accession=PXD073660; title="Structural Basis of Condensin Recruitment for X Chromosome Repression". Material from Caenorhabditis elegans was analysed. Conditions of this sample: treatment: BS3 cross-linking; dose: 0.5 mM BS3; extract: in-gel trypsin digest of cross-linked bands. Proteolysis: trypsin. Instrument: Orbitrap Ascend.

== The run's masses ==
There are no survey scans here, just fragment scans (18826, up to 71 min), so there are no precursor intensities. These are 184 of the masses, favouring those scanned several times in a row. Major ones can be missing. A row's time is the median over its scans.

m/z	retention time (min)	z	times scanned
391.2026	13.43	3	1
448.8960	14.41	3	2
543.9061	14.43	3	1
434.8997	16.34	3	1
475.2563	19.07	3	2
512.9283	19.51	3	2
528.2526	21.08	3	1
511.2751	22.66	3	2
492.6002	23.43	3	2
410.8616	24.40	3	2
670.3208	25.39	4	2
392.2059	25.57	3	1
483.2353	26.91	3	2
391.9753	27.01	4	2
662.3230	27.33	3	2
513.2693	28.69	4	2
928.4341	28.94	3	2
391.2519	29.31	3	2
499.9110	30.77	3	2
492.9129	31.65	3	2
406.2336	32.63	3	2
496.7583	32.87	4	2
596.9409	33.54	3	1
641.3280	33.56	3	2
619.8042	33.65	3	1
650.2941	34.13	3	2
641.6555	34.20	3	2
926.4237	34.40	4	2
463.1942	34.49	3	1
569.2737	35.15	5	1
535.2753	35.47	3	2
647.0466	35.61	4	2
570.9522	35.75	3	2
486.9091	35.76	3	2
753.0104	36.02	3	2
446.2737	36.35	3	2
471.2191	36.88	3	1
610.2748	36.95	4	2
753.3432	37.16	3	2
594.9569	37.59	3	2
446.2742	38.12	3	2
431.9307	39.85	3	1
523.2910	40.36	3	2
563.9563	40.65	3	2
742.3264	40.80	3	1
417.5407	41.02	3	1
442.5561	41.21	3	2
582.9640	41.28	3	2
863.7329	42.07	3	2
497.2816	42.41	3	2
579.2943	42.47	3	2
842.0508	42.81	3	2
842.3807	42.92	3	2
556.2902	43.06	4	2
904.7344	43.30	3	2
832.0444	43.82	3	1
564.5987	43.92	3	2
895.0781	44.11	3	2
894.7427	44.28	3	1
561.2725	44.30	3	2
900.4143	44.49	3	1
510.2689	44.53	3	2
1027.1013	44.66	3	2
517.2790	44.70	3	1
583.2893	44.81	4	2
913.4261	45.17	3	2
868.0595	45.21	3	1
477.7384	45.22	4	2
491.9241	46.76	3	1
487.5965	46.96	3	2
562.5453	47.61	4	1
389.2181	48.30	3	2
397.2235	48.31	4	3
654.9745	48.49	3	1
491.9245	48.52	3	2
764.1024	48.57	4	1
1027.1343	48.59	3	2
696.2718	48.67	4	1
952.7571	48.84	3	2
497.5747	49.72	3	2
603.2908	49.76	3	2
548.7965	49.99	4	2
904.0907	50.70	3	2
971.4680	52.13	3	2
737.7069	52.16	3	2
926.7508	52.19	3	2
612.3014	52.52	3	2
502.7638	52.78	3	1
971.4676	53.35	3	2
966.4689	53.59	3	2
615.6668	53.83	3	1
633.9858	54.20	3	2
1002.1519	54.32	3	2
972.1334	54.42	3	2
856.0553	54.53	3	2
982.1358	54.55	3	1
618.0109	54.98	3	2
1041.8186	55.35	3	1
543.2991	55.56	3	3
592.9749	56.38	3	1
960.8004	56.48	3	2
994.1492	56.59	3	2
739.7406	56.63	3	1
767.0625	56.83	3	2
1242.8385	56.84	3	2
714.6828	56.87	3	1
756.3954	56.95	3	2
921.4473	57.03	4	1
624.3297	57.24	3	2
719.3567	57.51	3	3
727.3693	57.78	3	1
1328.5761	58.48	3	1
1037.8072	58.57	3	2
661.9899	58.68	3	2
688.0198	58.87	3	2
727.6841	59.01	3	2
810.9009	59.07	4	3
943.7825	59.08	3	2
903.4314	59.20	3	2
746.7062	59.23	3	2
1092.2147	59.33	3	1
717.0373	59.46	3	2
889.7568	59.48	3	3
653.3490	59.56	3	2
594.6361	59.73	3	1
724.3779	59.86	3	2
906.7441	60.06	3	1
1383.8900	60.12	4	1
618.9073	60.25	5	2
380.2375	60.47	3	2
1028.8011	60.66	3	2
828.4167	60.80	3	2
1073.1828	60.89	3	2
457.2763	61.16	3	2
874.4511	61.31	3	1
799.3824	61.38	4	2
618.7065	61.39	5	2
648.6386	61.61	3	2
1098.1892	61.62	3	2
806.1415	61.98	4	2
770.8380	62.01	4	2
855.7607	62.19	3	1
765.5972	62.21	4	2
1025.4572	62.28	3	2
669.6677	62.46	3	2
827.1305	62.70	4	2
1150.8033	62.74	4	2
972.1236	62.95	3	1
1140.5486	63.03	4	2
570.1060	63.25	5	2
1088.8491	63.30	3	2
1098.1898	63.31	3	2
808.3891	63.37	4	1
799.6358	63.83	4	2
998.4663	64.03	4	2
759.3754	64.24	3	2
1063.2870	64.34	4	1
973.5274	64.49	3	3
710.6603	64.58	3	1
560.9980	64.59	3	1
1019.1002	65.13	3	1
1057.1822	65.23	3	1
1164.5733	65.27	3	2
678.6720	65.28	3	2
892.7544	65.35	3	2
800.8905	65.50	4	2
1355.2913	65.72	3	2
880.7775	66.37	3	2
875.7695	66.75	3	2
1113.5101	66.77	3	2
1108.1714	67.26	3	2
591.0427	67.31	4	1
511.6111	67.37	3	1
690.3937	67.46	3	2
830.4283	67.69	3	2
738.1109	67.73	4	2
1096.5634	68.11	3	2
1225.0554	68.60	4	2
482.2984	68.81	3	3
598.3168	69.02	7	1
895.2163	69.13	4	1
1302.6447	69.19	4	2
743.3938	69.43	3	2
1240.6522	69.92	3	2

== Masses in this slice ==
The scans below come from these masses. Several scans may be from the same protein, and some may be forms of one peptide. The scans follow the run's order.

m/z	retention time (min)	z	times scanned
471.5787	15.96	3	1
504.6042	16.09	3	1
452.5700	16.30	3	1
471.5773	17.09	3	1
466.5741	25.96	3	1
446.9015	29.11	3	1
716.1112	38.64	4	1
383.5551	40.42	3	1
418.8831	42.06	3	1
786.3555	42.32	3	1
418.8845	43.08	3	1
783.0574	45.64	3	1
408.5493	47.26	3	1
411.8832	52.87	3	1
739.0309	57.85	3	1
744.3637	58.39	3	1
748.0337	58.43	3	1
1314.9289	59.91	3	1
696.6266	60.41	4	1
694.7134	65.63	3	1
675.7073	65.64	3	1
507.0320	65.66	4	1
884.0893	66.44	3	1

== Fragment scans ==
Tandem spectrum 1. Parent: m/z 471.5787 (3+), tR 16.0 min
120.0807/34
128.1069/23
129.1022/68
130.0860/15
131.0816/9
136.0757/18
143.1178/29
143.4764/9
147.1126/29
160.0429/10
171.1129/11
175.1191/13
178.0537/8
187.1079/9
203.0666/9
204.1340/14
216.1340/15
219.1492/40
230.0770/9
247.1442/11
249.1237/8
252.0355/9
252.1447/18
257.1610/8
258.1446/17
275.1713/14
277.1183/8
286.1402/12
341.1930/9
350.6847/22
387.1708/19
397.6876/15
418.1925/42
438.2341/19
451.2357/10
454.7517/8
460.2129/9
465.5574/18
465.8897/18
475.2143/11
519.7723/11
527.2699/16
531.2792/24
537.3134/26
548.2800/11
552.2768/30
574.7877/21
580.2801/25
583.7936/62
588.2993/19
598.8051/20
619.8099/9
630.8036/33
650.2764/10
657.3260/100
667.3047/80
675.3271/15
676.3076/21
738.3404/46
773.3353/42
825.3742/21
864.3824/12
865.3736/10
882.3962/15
Sequence: VFEENEKPVH[Carbamidomethyl]K (75%); or none of these (25%)
From: Zinc finger protein sdc-3 (sdc-3, P34706), if the peptide is right
Assigned peaks: 657.33 [y10^2] | 129.10 [y1-18] | 583.79 [y9^2] | 219.15 [a2] | 120.08 [immonium F] | 147.11 [y1] | 537.31 [y4] | 574.79 [y9-18^2] | 130.09 [y1-17] | 247.14 [b2] | 341.19 [y2] | 454.75 [y7^2]

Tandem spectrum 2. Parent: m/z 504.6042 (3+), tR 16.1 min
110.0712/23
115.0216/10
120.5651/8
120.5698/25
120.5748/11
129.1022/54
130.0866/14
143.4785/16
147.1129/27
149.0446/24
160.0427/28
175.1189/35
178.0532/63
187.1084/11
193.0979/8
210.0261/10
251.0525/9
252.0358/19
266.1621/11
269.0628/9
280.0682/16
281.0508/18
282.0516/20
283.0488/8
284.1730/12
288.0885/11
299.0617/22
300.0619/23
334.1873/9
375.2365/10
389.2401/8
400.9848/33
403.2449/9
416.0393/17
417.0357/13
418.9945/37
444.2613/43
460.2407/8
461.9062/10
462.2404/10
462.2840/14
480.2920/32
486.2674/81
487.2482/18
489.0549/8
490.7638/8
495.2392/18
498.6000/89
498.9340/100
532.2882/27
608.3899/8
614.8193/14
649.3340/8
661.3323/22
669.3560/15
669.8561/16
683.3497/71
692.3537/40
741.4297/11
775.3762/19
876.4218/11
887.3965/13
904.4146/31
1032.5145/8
Sequence: RVFEENEKPVHK (99%)
From: Zinc finger protein sdc-3 (sdc-3, P34706)
Assigned peaks: 498.93 [precursor-17^3] | 498.60 [precursor-18^3] | 683.35 [b11^2] | 129.10 [y1-18] | 480.29 [y4] | 904.41 [b7] | 147.11 [y1] | 532.29 [b4] | 110.07 [immonium H] | 661.33 [b5] | 775.38 [b6] | 669.86 [y11-18^2 isotope] | 669.36 [y11-18^2] | 614.82 [b10^2] | 130.09 [y1-17] | 462.28 [y4-18] | 887.40 [b7-17] | 284.17 [y2] | 266.16 [y2-18] | 876.42 [a7] | 403.24 [b3] | 334.19 [PVH internal] | 1032.51 [b8] | 608.39 [y5] | 490.76 [y8^2]

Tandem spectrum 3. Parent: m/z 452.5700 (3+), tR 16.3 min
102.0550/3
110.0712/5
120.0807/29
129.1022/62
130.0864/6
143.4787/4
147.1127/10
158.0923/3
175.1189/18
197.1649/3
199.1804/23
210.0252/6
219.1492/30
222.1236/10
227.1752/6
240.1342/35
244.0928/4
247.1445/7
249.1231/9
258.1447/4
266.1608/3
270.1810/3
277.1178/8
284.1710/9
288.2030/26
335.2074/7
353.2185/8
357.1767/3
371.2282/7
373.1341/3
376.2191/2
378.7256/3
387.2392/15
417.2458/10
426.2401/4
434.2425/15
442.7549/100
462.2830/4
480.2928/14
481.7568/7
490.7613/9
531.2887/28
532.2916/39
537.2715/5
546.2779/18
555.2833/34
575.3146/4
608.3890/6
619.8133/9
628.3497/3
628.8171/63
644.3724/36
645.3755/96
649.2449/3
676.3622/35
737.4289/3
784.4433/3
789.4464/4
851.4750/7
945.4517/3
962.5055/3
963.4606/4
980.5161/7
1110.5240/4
Against scan 2, the neutral mass is about 156.10 Da lighter. Shared peaks include that scan's y1, y2, y4, y5 and y8^2. Moved by the same mass: scan 2's b3 to 247.14 (b2 here).
Sequence: VFEENEKPVHK (99%)
From: Zinc finger protein sdc-3 (sdc-3, P34706)
Assigned peaks: 628.82 [y10^2] | 129.10 [y1-18] | 555.28 [y9^2] | 219.15 [a2] | 120.08 [immonium F] | 546.28 [y9-18^2] | 480.29 [y4] | 147.11 [y1] | 619.81 [y10-18^2] | 284.17 [y2] | 490.76 [y8^2] | 481.76 [y8-18^2] | 980.52 [y8] | 851.48 [y7] | 247.14 [b2] | 608.39 [y5] | 130.09 [y1-17] | 110.07 [immonium H] | 462.28 [y4-18] | 426.24 [y7^2] | 962.51 [y8-18] | 266.16 [y2-18] | 737.43 [y6] | 373.13 [EEN internal] | 102.06 [immonium E]

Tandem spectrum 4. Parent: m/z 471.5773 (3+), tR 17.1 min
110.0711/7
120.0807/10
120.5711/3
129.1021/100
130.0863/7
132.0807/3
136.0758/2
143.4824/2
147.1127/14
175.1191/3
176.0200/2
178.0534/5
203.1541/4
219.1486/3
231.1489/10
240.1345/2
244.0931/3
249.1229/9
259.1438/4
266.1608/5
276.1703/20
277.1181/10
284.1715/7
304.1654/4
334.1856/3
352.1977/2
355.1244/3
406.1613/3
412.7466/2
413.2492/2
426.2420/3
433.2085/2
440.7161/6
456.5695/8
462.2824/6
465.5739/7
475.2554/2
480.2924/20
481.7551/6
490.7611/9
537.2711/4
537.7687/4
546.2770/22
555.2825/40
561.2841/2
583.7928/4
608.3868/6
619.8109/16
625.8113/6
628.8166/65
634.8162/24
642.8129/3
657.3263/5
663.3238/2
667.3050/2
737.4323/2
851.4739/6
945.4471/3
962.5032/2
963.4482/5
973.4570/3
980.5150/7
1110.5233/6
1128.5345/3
Compared with scan 3, the neutral mass is about 57.02 Da heavier. Recurring here: that scan's y5, y6, y7, y7^2, y8, y8^2, y9^2 and y10^2. Moved by the same mass: scan 3's b2 to 304.17.
Sequence: [Carbamidomethyl]-VFEENEKPVHK (70%); or none of these (30%)
From: Zinc finger protein sdc-3 (sdc-3, P34706), if the peptide is right
Assigned peaks: 129.10 [a1] | 628.82 [y10^2] | 555.28 [y9^2] | 546.28 [y9-18^2] | 276.17 [a2] | 480.29 [y4] | 619.81 [y10-18^2] | 147.11 [y1] | 120.08 [immonium F] | 277.12 [FE internal] | 249.12 [FE-28 internal] | 490.76 [y8^2] | 284.17 [y2] | 110.07 [immonium H] | 980.52 [y8] | 465.57 [precursor-18^3] | 130.09 [y1-17] | 462.28 [y4-18] | 481.76 [y8-18^2] | 608.39 [y5] | 851.47 [y7] | 266.16 [y2-18] | 304.17 [b2] | 426.24 [y7^2] | 334.19 [PVH internal] | 244.09 [EN internal] | 406.16 [FEE internal] | 962.50 [y8-18] | 433.21 [b3] | 737.43 [y6]

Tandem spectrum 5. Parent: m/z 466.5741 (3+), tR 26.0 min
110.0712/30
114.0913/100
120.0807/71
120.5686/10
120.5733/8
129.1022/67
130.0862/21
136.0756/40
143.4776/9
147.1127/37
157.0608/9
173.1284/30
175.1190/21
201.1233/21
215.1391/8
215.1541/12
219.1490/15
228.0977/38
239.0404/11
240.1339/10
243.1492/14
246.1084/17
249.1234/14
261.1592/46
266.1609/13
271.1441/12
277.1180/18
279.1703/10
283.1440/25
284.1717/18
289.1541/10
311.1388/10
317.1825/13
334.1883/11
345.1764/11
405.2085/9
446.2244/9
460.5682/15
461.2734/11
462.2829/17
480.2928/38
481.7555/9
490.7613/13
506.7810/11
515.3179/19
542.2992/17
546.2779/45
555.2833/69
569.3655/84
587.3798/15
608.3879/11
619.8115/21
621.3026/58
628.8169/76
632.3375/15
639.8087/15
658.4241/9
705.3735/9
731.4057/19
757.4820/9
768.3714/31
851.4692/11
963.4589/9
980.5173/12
Against scan 3, this peptide measures about 42.01 Da heavier. The peaks in common include scan 3's y2, y4, y5, y7, y8, y8^2, y9^2 and y10^2. Shifted by that mass: that scan's b2 to 289.15.
Sequence: [Acetyl]-VFEENEKPVHK (85%); or none of these (15%)
From: Zinc finger protein sdc-3 (sdc-3, P34706)
Assigned peaks: 114.09 [a1] | 628.82 [y10^2] | 120.08 [immonium F] | 555.28 [y9^2] | 129.10 [y1-18] | 261.16 [a2] | 546.28 [y9-18^2] | 480.29 [y4] | 147.11 [y1] | 110.07 [immonium H] | 619.81 [y10-18^2] | 130.09 [y1-17] | 284.17 [y2] | 277.12 [FE internal] | 462.28 [y4-18] | 460.57 [precursor-18^3] | 249.12 [FE-28 internal] | 490.76 [y8^2] | 266.16 [y2-18] | 271.14 [b2-18] | 980.52 [y8] | 608.39 [y5] | 851.47 [y7] | 334.19 [PVH internal] | 289.15 [b2] | 481.76 [y8-18^2]

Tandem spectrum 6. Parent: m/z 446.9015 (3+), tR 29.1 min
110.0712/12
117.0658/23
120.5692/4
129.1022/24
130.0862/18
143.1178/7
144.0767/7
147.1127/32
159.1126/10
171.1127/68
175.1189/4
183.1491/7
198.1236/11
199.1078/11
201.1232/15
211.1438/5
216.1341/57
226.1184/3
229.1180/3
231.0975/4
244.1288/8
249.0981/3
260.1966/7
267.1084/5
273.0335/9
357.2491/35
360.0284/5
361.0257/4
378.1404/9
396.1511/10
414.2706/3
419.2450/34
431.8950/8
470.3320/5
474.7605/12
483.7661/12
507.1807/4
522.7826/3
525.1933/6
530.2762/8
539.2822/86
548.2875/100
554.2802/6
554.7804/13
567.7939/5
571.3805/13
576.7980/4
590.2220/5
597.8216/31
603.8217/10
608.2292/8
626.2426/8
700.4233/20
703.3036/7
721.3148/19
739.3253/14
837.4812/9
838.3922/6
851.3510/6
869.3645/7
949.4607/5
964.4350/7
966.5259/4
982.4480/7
Sequence: [Carbamidomethyl]-SVEEHETLPLK (80%); or none of these (20%)
From: Zinc finger protein sdc-3 (sdc-3, P34706), if the peptide is right
Assigned peaks: 548.29 [y9^2] | 539.28 [y9-18^2] | 216.13 [a2] | 357.25 [y3] | 419.25 [y7^2] | 147.11 [y1] | 597.82 [y10^2] | 129.10 [y1-18] | 117.07 [a1] | 700.42 [y6] | 130.09 [y1-17] | 201.12 [VE-28 internal] | 571.38 [y5] | 474.76 [y8-18^2] | 110.07 [immonium H] | 483.77 [y8^2] | 396.15 [EEH internal] | 837.48 [y7] | 378.14 [EEH-18 internal] | 244.13 [b2] | 982.45 [b8] | 964.44 [b8-18] | 260.20 [y2] | 869.36 [b7] | 183.15 [LP-28 internal] | 525.19 [EEHE internal] | 851.35 [b7-18] | 267.11 [EH internal] | 470.33 [y4] | 211.14 [LP internal] | 966.53 [y8] | 231.10 [ET internal] | 249.10 [EH-18 internal] | 226.12 [b2-18] | 229.12 [VE internal]

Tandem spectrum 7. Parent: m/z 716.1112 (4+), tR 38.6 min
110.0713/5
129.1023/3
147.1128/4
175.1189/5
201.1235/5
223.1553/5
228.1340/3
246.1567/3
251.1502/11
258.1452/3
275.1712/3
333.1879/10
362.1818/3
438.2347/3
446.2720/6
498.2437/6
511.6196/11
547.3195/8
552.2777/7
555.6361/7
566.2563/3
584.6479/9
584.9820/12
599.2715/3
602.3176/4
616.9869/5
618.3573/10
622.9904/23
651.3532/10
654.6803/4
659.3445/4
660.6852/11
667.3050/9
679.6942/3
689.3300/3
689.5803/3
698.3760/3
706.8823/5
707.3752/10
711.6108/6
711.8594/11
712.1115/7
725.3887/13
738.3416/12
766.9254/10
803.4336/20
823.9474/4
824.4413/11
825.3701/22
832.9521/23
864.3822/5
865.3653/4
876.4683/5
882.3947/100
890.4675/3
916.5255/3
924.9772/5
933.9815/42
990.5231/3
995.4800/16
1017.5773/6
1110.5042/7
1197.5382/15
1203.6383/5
Sequence: unidentified

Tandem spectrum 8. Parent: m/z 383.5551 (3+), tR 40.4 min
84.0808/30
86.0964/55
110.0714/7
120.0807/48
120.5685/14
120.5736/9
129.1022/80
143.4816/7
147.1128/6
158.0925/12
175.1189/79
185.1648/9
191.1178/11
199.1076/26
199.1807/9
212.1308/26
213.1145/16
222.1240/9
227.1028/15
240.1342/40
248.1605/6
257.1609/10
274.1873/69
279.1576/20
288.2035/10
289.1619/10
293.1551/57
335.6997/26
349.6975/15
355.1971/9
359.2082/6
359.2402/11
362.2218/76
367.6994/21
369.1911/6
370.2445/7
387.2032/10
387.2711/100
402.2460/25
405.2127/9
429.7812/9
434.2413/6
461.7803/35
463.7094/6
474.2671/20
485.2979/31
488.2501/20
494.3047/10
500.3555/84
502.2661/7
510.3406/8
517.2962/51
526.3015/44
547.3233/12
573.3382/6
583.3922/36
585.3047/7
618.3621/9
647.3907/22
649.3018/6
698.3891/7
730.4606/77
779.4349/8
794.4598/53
Sequence: PEKFM[Oxidation]LLVR (99%)
From: Zinc finger protein sdc-3 (sdc-3, P34706)
Assigned peaks: 387.27 [y3] | 500.36 [y4] | 175.12 [y1] | 730.46 [y6-64] | 362.22 [precursor-64^3] | 274.19 [y2] | 86.10 [immonium L/I] | 794.46 [y6] | 517.30 [y8-18^2] | 120.08 [immonium F] | 526.30 [y8^2] | 583.39 [y5-64] | 461.78 [y7^2] | 84.08 [immonium K-17] | 199.11 [a2] | 647.39 [y5] | 227.10 [b2] | 158.09 [y1-17] | 387.20 [EKF-18 internal] | 494.30 [y8-64^2] | 257.16 [y2-17] | 355.20 [b3] | 429.78 [y7-64^2] | 405.21 [EKF internal] | 585.30 [b5-64] | 502.27 [b4] | 698.39 [b6-64] | 370.24 [y3-17] | 649.30 [b5]

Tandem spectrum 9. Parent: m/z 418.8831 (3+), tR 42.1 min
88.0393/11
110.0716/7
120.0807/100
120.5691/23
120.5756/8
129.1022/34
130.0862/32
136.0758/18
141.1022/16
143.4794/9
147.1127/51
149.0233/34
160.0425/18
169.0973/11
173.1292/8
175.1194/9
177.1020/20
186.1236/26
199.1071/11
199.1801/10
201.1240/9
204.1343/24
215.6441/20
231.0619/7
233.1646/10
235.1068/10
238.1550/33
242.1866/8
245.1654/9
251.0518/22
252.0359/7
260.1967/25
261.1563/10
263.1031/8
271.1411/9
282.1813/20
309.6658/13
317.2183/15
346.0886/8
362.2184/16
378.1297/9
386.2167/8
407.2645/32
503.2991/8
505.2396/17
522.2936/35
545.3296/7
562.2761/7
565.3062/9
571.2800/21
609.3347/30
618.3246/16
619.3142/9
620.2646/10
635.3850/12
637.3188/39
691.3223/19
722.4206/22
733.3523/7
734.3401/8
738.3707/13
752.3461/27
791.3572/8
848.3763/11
Sequence: IK[Carbamidomethyl]GFDDDFIK (60%); or [Carbamidomethyl]-IKGFDDDFIK (10%); or none of these (30%)
From: Zinc finger protein sdc-3 (sdc-3, P34706), if the peptide is right
Assigned peaks under the best match: 120.08 [immonium F] | 147.11 [y1] | 637.32 [y5] | 522.29 [y4] | 129.10 [y1-18] | 407.26 [y3] | 130.09 [y1-17] | 752.35 [y6] | 260.20 [y2] | 204.13 [y3^2] | 571.28 [y9^2] | 282.18 [b2-17] | 505.24 [K[Carbamidomethyl]GFD internal] | 618.32 [b5] | 141.10 [b2-18^2] | 309.67 [b5^2] | 848.38 [b7] | 88.04 [immonium D] | 235.11 [FD-28 internal] | 619.31 [y5-18] | 378.13 [FDD internal] | 263.10 [FD internal] | 734.34 [y6-18] | 503.30 [b4] | 242.19 [y2-18] | 346.09 [DDD internal] | 733.35 [b6] | 231.06 [DD internal] | 562.28 [y9-18^2]

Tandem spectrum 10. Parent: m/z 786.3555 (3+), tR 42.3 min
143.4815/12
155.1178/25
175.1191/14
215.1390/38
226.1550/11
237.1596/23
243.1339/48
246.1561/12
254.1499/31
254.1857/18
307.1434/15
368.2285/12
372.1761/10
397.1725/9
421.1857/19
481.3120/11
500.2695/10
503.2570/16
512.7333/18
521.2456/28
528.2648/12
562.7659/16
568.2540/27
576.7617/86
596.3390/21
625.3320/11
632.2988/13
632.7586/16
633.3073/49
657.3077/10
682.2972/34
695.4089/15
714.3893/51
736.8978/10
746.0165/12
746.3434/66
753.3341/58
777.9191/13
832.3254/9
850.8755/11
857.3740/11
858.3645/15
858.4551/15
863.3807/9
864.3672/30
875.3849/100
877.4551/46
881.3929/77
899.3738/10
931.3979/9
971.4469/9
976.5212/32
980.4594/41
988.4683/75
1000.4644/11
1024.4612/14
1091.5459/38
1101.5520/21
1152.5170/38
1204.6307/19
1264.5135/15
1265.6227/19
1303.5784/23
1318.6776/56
Sequence: IEEGVENADC[Trioxidation]RIVQANFNC[Carbamidomethyl]K (85%); or none of these (15%)
From: Zinc finger protein sdc-3 (sdc-3, P34706)
Assigned peaks: 881.39 [y7] | 753.33 [y6] | 243.13 [b2] | 980.46 [y8] | 215.14 [a2] | 682.30 [y5] | 864.37 [y7-17] | 568.25 [y4] | 421.19 [y3] | 632.76 [b11^2] | 1264.51 [b11] | 307.14 [y2] | 528.26 [b5] | 625.33 [y10^2] | 850.88 [y14^2] | 657.31 [b6] | 500.27 [a5] | 372.18 [b3]

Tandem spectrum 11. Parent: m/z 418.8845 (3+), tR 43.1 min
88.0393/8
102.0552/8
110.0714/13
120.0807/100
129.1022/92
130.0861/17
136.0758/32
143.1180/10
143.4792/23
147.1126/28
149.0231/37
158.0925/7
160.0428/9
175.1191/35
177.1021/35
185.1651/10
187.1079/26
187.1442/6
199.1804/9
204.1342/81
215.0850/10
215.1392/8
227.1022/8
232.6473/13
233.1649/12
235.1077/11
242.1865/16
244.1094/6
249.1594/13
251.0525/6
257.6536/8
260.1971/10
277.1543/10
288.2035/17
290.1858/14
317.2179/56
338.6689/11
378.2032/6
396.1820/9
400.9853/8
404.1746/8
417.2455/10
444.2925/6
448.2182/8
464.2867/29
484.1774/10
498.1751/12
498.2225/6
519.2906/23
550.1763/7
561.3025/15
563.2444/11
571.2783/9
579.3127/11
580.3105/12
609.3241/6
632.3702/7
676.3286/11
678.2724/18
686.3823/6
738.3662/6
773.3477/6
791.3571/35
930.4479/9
Sequence: IKGFDDDFIK[Carbamidomethyl] (30%); or none of these (70%)
From: Zinc finger protein sdc-3 (sdc-3, P34706), if the peptide is right
Assigned peaks: 120.08 [immonium F] | 204.13 [y1] | 317.22 [y2] | 791.36 [b7] | 464.29 [y3] | 187.11 [y1-17] | 242.19 [b2] | 561.30 [b5] | 232.65 [y3^2] | 579.31 [y4] | 338.67 [b6^2] | 676.33 [b6] | 571.28 [y9^2] | 396.18 [b7^2] | 88.04 [immonium D] | 448.22 [KGFD internal] | 773.35 [b7-18] | 498.22 [y8-18^2]

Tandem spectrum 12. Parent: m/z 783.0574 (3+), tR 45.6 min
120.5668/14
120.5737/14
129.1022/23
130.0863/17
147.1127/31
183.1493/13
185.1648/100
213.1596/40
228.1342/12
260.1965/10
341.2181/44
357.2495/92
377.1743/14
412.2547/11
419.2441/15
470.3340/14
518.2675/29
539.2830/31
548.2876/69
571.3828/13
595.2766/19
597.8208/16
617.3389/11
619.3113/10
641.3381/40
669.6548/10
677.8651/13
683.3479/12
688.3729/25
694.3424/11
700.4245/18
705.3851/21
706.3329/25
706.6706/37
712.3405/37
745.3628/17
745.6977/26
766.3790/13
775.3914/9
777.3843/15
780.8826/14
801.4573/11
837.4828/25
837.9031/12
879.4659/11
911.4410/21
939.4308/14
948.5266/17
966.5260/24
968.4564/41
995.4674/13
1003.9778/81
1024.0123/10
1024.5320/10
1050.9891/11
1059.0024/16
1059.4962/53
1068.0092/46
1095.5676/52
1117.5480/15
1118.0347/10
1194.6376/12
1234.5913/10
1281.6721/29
Sequence: IVQANFNC[Trioxidation]KSVEEHETLPLK (90%)
From: Zinc finger protein sdc-3 (sdc-3, P34706)
Assigned peaks: 185.16 [a2] | 357.25 [y3] | 1003.98 [y17^2] | 548.29 [y9^2] | 1059.50 [y18-17^2] | 1095.57 [y9] | 1068.01 [y18^2] | 341.22 [b3] | 968.46 [y16^2] | 213.16 [b2] | 641.34 [y11^2] | 712.34 [y18^3] | 147.11 [y1] | 539.28 [y9-18^2] | 1281.67 [y11] | 745.70 [y19^3 isotope] | 837.48 [y7] | 966.53 [y8] | 129.10 [y1-18] | 911.44 [y15^2] | 705.39 [y12^2] | 700.42 [y6] | 745.36 [y19^3] | 130.09 [y1-17] | 1059.00 [y18-18^2] | 597.82 [y10^2] | 777.38 [precursor-17^3] | 419.24 [y7^2] | 1117.55 [y19^2] | 470.33 [y4] | 780.88 [y13^2] | 571.38 [y5] | 995.47 [y17-17^2] | 228.13 [VQ internal] | 837.90 [y14^2] | 1194.64 [y10] | 412.25 [b4] | 260.20 [y2] | 669.65 [y17^3] | 1234.59 [b11-18]

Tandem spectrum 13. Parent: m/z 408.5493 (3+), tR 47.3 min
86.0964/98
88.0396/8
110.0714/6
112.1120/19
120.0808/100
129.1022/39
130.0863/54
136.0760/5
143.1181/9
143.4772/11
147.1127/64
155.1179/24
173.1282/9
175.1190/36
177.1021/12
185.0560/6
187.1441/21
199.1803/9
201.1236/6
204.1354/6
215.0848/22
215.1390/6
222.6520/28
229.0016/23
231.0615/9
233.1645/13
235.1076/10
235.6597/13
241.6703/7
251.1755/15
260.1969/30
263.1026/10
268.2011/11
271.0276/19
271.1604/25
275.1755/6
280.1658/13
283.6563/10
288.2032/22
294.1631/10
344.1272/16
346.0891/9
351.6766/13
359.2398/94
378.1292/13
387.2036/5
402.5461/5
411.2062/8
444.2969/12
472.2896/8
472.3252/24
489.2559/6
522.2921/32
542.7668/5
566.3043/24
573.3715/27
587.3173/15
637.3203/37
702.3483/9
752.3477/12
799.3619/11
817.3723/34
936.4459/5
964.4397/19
Sequence: [Delta:H(2)C(2)]-IKGFDDDFIK (80%); or none of these (20%)
From: Zinc finger protein sdc-3 (sdc-3, P34706), if the peptide is right
Assigned peaks: 120.08 [immonium F] | 86.10 [immonium L/I] | 147.11 [y1] | 130.09 [y1-17] | 129.10 [y1-18] | 637.32 [y5] | 817.37 [b7] | 522.29 [y4] | 260.20 [y2] | 964.44 [b8] | 112.11 [a1] | 251.18 [b2-17] | 587.32 [b5] | 351.68 [b6^2] | 378.13 [FDD internal] | 444.30 [a4] | 752.35 [y6] | 799.36 [b7-18] | 268.20 [b2] | 263.10 [FD internal] | 294.16 [b5^2] | 235.11 [FD-28 internal] | 702.35 [b6] | 231.06 [DD internal] | 346.09 [DDD internal] | 88.04 [immonium D] | 472.29 [b4] | 204.14 [y3^2] | 936.45 [a8] | 402.55 [precursor-18^3] | 542.77 [y9^2]

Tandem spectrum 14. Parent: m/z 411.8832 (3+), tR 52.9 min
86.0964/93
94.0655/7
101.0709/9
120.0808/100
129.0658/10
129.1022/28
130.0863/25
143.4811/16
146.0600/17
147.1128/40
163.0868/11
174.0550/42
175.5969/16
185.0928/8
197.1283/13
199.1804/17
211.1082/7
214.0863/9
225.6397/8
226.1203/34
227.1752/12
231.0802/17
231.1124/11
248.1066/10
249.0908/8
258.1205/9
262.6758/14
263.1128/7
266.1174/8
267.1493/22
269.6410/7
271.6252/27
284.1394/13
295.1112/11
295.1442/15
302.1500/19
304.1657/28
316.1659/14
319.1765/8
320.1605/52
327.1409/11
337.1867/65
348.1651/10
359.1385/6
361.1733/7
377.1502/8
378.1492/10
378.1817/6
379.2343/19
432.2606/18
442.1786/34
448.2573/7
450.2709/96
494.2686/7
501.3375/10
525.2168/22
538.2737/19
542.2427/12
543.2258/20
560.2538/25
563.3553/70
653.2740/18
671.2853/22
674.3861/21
Sequence: FFM[Oxidation]TQIIW[Trp->Kynurenin]K (90%)
From: Zinc finger protein sdc-3 (sdc-3, P34706)
Assigned peaks: 120.08 [immonium F] | 450.27 [y3] | 86.10 [immonium L/I] | 563.36 [y4] | 337.19 [y2] | 320.16 [y2-17] | 147.11 [y1] | 442.18 [b3] | 304.17 [IW[Trp->Kynurenin] internal] | 129.10 [y1-18] | 130.09 [y1-17] | 267.15 [a2] | 671.29 [b5] | 525.22 [b4-18] | 674.39 [y5-17] | 543.23 [b4] | 432.26 [y3-18] | 653.27 [b5-18] | 231.08 [M[Oxidation]T-18 internal] | 199.18 [II-28 internal] | 295.14 [b2] | 227.18 [II internal] | 295.11 [FM[Oxidation] internal] | 101.07 [immonium Q] | 319.18 [y2-18] | 249.09 [M[Oxidation]T internal] | 225.64 [y3^2] | 377.15 [M[Oxidation]TQ internal] | 378.18 [b3-64] | 359.14 [M[Oxidation]TQ-18 internal]

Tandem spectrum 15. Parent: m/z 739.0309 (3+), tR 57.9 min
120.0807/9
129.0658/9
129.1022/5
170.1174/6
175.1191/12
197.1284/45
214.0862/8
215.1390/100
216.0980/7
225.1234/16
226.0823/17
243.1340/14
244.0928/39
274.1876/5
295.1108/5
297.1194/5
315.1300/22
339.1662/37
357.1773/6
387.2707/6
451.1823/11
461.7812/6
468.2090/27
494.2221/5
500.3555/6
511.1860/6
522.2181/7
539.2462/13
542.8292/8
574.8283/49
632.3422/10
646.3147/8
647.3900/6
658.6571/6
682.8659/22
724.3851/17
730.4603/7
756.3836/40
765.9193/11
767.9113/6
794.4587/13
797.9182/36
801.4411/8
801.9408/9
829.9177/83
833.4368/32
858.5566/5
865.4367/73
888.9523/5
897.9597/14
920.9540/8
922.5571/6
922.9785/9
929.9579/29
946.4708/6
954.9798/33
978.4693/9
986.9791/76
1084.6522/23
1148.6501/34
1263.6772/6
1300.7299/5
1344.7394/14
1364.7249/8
Against scan 8, this peptide measures about 1066.43 Da heavier. Shared peaks include that scan's y1, y2, y3, y4, y5, y6 and y7^2.
Sequence: EINEAFM[Oxidation]TDPEKFM[Oxidation]LLVR (99%)
From: Zinc finger protein sdc-3 (sdc-3, P34706)
Assigned peaks: 215.14 [a2] | 829.92 [y13^2] | 986.98 [y16^2] | 865.44 [y14^2] | 574.83 [y9^2] | 756.38 [y12^2] | 244.09 [NE internal] | 339.17 [b3-18] | 797.92 [y13-64^2] | 1148.65 [y9] | 954.98 [y16-64^2] | 833.44 [y14-64^2] | 929.96 [y15^2] | 468.21 [b4-18] | 1084.65 [y9-64] | 682.87 [y11^2] | 315.13 [NEA internal] | 226.08 [NE-18 internal] | 724.39 [y12-64^2] | 225.12 [b2-18] | 243.13 [b2] | 897.96 [y15-64^2] | 794.46 [y6] | 539.25 [b5-18] | 175.12 [y1] | 632.34 [y10^2] | 978.47 [y16-17^2] | 120.08 [immonium F] | 542.83 [y9-64^2] | 1364.72 [y11] | 920.95 [y15-18^2] | 216.10 [NE-28 internal] | 730.46 [y6-64] | 922.56 [y7] | 511.19 [FM[Oxidation]TD internal] | 357.18 [b3] | 647.39 [y5] | 1263.68 [y10] | 500.36 [y4] | 387.27 [y3] | 461.78 [y7^2] | 858.56 [y7-64] | 295.11 [FM[Oxidation] internal] | 1300.73 [y11-64] | 274.19 [y2] | 297.12 [NEA-18 internal]

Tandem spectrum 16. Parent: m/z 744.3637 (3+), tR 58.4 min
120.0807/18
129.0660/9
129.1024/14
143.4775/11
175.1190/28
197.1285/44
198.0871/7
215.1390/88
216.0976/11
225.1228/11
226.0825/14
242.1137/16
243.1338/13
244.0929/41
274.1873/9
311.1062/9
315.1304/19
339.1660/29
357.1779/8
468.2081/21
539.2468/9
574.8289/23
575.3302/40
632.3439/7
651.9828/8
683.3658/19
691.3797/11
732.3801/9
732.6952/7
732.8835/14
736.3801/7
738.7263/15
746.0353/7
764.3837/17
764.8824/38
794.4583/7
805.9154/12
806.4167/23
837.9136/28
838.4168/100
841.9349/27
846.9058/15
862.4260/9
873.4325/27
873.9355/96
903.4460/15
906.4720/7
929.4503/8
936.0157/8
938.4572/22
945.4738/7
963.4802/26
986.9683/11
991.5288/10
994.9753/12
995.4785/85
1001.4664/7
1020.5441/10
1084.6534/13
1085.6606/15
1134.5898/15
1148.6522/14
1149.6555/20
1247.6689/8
Against scan 15, this peptide measures about 16.00 Da heavier. The peaks in common include that scan's b2, b3, y1, y2, y6, y9, y9^2 and y10^2. Moved by the same mass, divided by the ion's charge: scan 15's y12^2 to 764.38, y13^2 to 837.91, y14^2 to 873.43, y16^2 to 994.98.
Sequence: EINEAFM[Dioxidation]TDPEKFM[Oxidation]LLVR (90%)
From: Zinc finger protein sdc-3 (sdc-3, P34706)
Assigned peaks: 215.14 [a2] | 339.17 [b3-18] | 175.12 [y1] | 837.91 [y13^2] | 873.43 [y14^2] | 574.83 [y9^2] | 468.21 [b4-18] | 315.13 [NEA internal] | 120.08 [immonium F] | 764.38 [y12^2] | 1085.66 [y9-64 isotope] | 732.88 [y12-64^2 isotope] | 1148.65 [y9] | 243.13 [b2] | 1084.65 [y9-64] | 994.98 [y16^2] | 805.92 [y13-64^2] | 225.12 [b2-18] | 539.25 [b5-18] | 274.19 [y2] | 732.38 [y12-64^2] | 929.45 [y15-17^2] | 357.18 [b3] | 632.34 [y10^2] | 794.46 [y6]

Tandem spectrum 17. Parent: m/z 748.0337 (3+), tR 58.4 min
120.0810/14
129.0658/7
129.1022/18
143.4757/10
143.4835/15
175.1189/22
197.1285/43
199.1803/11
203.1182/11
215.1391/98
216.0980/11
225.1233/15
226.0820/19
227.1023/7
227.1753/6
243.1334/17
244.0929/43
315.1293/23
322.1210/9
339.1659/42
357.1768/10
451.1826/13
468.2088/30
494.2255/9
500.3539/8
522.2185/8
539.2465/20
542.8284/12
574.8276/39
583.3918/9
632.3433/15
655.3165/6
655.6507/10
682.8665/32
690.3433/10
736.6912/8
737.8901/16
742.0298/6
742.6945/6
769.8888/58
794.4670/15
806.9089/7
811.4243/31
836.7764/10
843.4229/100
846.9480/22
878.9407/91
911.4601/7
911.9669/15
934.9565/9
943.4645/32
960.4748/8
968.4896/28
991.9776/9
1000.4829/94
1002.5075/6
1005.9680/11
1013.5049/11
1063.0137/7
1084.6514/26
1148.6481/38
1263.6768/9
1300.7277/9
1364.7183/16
Sequence: unknown

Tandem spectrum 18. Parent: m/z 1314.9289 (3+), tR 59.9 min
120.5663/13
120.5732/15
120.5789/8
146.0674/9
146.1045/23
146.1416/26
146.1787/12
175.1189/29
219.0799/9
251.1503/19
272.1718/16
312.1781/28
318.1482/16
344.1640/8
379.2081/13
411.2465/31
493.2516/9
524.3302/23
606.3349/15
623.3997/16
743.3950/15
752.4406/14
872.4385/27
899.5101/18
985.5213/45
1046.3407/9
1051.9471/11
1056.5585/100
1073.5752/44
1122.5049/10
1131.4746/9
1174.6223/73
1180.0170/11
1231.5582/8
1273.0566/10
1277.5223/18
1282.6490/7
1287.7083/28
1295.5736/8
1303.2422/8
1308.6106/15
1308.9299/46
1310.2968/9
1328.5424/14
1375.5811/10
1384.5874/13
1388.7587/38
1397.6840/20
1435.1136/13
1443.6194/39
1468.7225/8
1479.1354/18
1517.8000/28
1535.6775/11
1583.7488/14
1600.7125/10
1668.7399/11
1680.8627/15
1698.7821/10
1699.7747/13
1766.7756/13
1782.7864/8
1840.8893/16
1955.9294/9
Sequence: unknown

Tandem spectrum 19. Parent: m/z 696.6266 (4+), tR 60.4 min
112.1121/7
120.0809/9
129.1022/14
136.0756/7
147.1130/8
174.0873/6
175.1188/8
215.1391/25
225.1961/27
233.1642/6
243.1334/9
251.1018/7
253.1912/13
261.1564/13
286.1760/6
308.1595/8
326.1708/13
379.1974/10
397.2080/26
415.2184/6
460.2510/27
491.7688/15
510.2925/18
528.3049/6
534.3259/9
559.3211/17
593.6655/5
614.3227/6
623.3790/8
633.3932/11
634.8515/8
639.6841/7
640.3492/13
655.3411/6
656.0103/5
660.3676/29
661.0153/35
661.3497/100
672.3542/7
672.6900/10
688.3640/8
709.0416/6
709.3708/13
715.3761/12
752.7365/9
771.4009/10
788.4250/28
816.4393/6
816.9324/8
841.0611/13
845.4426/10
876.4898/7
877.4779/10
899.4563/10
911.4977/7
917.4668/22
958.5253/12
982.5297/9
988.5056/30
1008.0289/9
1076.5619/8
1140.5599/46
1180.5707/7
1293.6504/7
Sequence: not identified

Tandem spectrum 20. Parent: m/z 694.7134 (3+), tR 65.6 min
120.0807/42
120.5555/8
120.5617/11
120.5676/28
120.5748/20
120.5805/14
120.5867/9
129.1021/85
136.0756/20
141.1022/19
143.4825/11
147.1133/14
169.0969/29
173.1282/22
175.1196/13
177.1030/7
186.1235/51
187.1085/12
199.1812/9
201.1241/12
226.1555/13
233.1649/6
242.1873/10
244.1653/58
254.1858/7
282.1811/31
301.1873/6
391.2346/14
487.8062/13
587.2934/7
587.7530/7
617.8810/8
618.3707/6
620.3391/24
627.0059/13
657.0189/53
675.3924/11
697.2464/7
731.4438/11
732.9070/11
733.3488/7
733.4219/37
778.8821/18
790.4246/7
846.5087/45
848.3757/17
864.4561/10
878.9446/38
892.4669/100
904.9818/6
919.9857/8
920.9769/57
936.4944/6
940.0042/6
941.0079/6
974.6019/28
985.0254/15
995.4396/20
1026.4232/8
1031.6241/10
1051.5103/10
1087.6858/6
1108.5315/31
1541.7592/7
Sequence: no reliable match

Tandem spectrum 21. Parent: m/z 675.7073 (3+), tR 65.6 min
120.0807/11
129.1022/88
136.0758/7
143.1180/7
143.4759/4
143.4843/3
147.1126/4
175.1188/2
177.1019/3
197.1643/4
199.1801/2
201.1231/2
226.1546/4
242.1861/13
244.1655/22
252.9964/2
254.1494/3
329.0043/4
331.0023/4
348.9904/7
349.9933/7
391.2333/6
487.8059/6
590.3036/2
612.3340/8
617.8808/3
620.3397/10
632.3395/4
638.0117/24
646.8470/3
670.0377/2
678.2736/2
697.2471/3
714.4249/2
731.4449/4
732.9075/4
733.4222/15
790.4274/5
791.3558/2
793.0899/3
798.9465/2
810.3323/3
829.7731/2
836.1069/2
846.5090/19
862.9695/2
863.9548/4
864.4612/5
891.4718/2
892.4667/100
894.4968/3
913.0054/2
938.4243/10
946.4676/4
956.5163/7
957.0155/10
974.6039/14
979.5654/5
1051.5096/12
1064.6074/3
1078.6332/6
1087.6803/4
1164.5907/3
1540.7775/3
Sequence: IKGFDDDFIKLLTQFPK (99%)
From: Zinc finger protein sdc-3 (sdc-3, P34706)
Assigned peaks: 892.47 [y15^2] | 129.10 [y1-18] | 638.01 [y16^3] | 244.17 [y2] | 846.51 [y7] | 733.42 [y6] | 974.60 [y8] | 242.19 [b2] | 1051.51 [b9] | 120.08 [immonium F] | 957.02 [y16^2 isotope] | 620.34 [y5] | 938.42 [b8] | 956.52 [y16^2] | 391.23 [y3] | 487.81 [y8^2] | 864.46 [y14^2 isotope] | 790.43 [y13^2] | 226.15 [y2-18] | 732.91 [y12^2] | 1087.68 [y9] | 147.11 [y1] | 863.95 [y14^2] | 646.85 [b11^2] | 617.88 [y10^2] | 590.30 [b10^2] | 891.47 [b15^2] | 791.36 [b7]

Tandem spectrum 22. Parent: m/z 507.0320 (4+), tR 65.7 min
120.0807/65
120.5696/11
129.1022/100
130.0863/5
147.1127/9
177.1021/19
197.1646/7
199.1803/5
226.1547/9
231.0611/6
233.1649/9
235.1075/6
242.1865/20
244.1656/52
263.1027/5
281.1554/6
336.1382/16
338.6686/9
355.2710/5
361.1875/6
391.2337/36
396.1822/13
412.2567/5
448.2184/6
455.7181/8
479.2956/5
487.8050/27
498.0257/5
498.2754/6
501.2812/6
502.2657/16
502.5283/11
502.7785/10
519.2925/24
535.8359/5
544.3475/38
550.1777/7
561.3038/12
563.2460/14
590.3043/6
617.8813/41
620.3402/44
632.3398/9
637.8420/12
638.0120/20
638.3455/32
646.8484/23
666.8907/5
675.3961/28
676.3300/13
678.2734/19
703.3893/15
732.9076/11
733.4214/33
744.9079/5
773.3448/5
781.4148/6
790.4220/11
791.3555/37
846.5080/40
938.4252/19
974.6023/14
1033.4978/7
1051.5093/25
The same neutral mass as scan 21, at another charge and at about the same time. Recurring here: scan 21's y6, y7, y8, y8^2, y10^2, y12^2, y13^2 and y16^3.
Sequence: IKGFDDDFIKLLTQFPK (99%)
From: Zinc finger protein sdc-3 (sdc-3, P34706)
Assigned peaks: 129.10 [y1-18] | 120.08 [immonium F] | 244.17 [y2] | 620.34 [y5] | 617.88 [y10^2] | 846.51 [y7] | 544.35 [y9^2] | 791.36 [b7] | 391.23 [y3] | 733.42 [y6] | 638.35 [y16^3 isotope] | 675.40 [y11^2] | 487.81 [y8^2] | 1051.51 [b9] | 519.29 [y4] | 646.85 [b11^2] | 242.19 [b2] | 638.01 [y16^3] | 938.43 [b8] | 502.27 [y4-17] | 703.39 [b12^2] | 974.60 [y8] | 396.18 [b7^2] | 676.33 [b6] | 637.84 [b11-18^2] | 561.30 [b5] | 502.53 [precursor-18^4] | 790.42 [y13^2] | 732.91 [y12^2] | 502.78 [precursor-17^4] | 226.15 [y2-18] | 147.11 [y1] | 338.67 [b6^2] | 1033.50 [b9-18] | 281.16 [b5^2] | 590.30 [b10^2] | 781.41 [y13-18^2] | 448.22 [KGFD internal] | 501.28 [y4-18] | 235.11 [FD-28 internal] | 231.06 [DD internal] | 744.91 [b13-18^2] | 479.30 [y8-17^2] | 535.84 [y9-17^2] | 773.34 [b7-18] | 412.26 [y10^3] | 355.27 [IKL internal] | 263.10 [FD internal] | 130.09 [y1-17]

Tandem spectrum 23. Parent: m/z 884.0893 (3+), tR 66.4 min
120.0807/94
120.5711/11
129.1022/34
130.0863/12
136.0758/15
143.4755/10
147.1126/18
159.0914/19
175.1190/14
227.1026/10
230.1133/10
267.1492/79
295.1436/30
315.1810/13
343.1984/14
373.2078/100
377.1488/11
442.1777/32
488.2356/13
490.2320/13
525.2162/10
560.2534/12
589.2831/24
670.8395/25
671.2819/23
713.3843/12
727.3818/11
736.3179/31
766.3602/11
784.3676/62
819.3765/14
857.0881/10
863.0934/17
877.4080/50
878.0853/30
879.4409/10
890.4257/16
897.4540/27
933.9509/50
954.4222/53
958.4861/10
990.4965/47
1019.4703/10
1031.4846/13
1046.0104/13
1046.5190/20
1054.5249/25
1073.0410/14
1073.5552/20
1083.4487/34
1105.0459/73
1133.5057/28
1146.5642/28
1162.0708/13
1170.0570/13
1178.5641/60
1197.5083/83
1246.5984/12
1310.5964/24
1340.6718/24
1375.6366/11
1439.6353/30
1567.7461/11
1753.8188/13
Compared with scan 14, the neutral mass is about 1416.62 Da heavier. Recurring here: scan 14's b2, b3, b5 and y1. Moved by the same mass, divided by the ion's charge: scan 14's y2 to 1753.82 (y14 here), y3^2 to 933.95 (y15^2 here).
Sequence: FFM[Oxidation]TQIIWKEINEAFM[Oxidation]TDPEK (99%)
From: Zinc finger protein sdc-3 (sdc-3, P34706)
Assigned peaks: 373.21 [y3] | 120.08 [immonium F] | 1197.51 [y10] | 267.15 [a2] | 1105.05 [y18^2] | 784.37 [b6] | 1178.56 [y19^2] | 954.42 [y8] | 877.41 [y14^2] | 933.95 [y15^2] | 990.50 [y16^2] | 129.10 [y1-18] | 442.18 [b3] | 736.32 [y6] | 295.14 [b2] | 878.09 [precursor-18^3] | 1439.64 [y12] | 1133.51 [y10-64] | 1146.56 [y19-64^2] | 897.45 [b7] | 670.84 [b10^2] | 1054.52 [y17^2] | 1310.60 [y11] | 1340.67 [b10] | 589.28 [y5] | 671.28 [b5] | 1046.52 [y17-17^2 isotope] | 159.09 [immonium W] | 147.11 [y1] | 890.43 [y8-64] | 1073.04 [y18-64^2] | 343.20 [TQI internal] | 315.18 [WK internal] | 1170.06 [y19-17^2] | 1031.48 [b16^2] | 490.23 [M[Oxidation]TQI internal] | 1046.01 [y17-17^2] | 488.24 [y4] | 1753.82 [y14] | 130.09 [y1-17] | 1246.60 [y11-64] | 727.38 [b11^2] | 377.15 [M[Oxidation]TQ internal] | 766.36 [b6-18] | 1375.64 [y12-64] | 1019.47 [y9-64] | 230.11 [TQ internal] | 879.44 [b7-18] | 525.22 [b4-18] | 227.10 [PE internal]

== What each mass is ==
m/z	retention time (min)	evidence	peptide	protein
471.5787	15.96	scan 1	VFEENEKPVH[Carbamidomethyl]K (uncertain)	sdc-3, if the peptide is right
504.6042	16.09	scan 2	RVFEENEKPVHK	sdc-3
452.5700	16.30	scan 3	VFEENEKPVHK	sdc-3
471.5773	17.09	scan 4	[Carbamidomethyl]-VFEENEKPVHK (uncertain)	sdc-3, if the peptide is right
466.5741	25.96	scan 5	[Acetyl]-VFEENEKPVHK	sdc-3
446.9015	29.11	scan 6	[Carbamidomethyl]-SVEEHETLPLK (uncertain)	sdc-3, if the peptide is right
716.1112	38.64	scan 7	unassigned	-
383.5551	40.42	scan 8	PEKFM[Oxidation]LLVR	sdc-3
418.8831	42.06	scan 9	IK[Carbamidomethyl]GFDDDFIK (uncertain)	sdc-3, if the peptide is right
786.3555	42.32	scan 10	IEEGVENADC[Trioxidation]RIVQANFNC[Carbamidomethyl]K	sdc-3
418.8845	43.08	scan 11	IKGFDDDFIK[Carbamidomethyl] (only a guess)	sdc-3, if the peptide is right
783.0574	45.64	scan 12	IVQANFNC[Trioxidation]KSVEEHETLPLK	sdc-3
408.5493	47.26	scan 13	[Delta:H(2)C(2)]-IKGFDDDFIK (uncertain)	sdc-3, if the peptide is right
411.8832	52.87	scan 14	FFM[Oxidation]TQIIW[Trp->Kynurenin]K	sdc-3
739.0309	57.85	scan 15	EINEAFM[Oxidation]TDPEKFM[Oxidation]LLVR	sdc-3
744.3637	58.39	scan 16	EINEAFM[Dioxidation]TDPEKFM[Oxidation]LLVR	sdc-3
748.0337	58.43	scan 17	unassigned	-
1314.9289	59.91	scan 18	unassigned	-
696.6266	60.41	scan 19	unassigned	-
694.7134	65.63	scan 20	unassigned	-
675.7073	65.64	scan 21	IKGFDDDFIKLLTQFPK	sdc-3
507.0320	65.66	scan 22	IKGFDDDFIKLLTQFPK	sdc-3
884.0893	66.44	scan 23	FFM[Oxidation]TQIIWKEINEAFM[Oxidation]TDPEK	sdc-3

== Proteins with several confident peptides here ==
- Scans 2, 3, 5, 8, 10, 12, 14, 15, 16, 21, 22 and 23: 9 peptides of Zinc finger protein sdc-3 (sdc-3, P34706). These scans cover residues 1768-1798, 1801-1839 and 1862-1878 of its 2150 residues. Scans 1, 4, 6, 9, 11 and 13 may belong here too.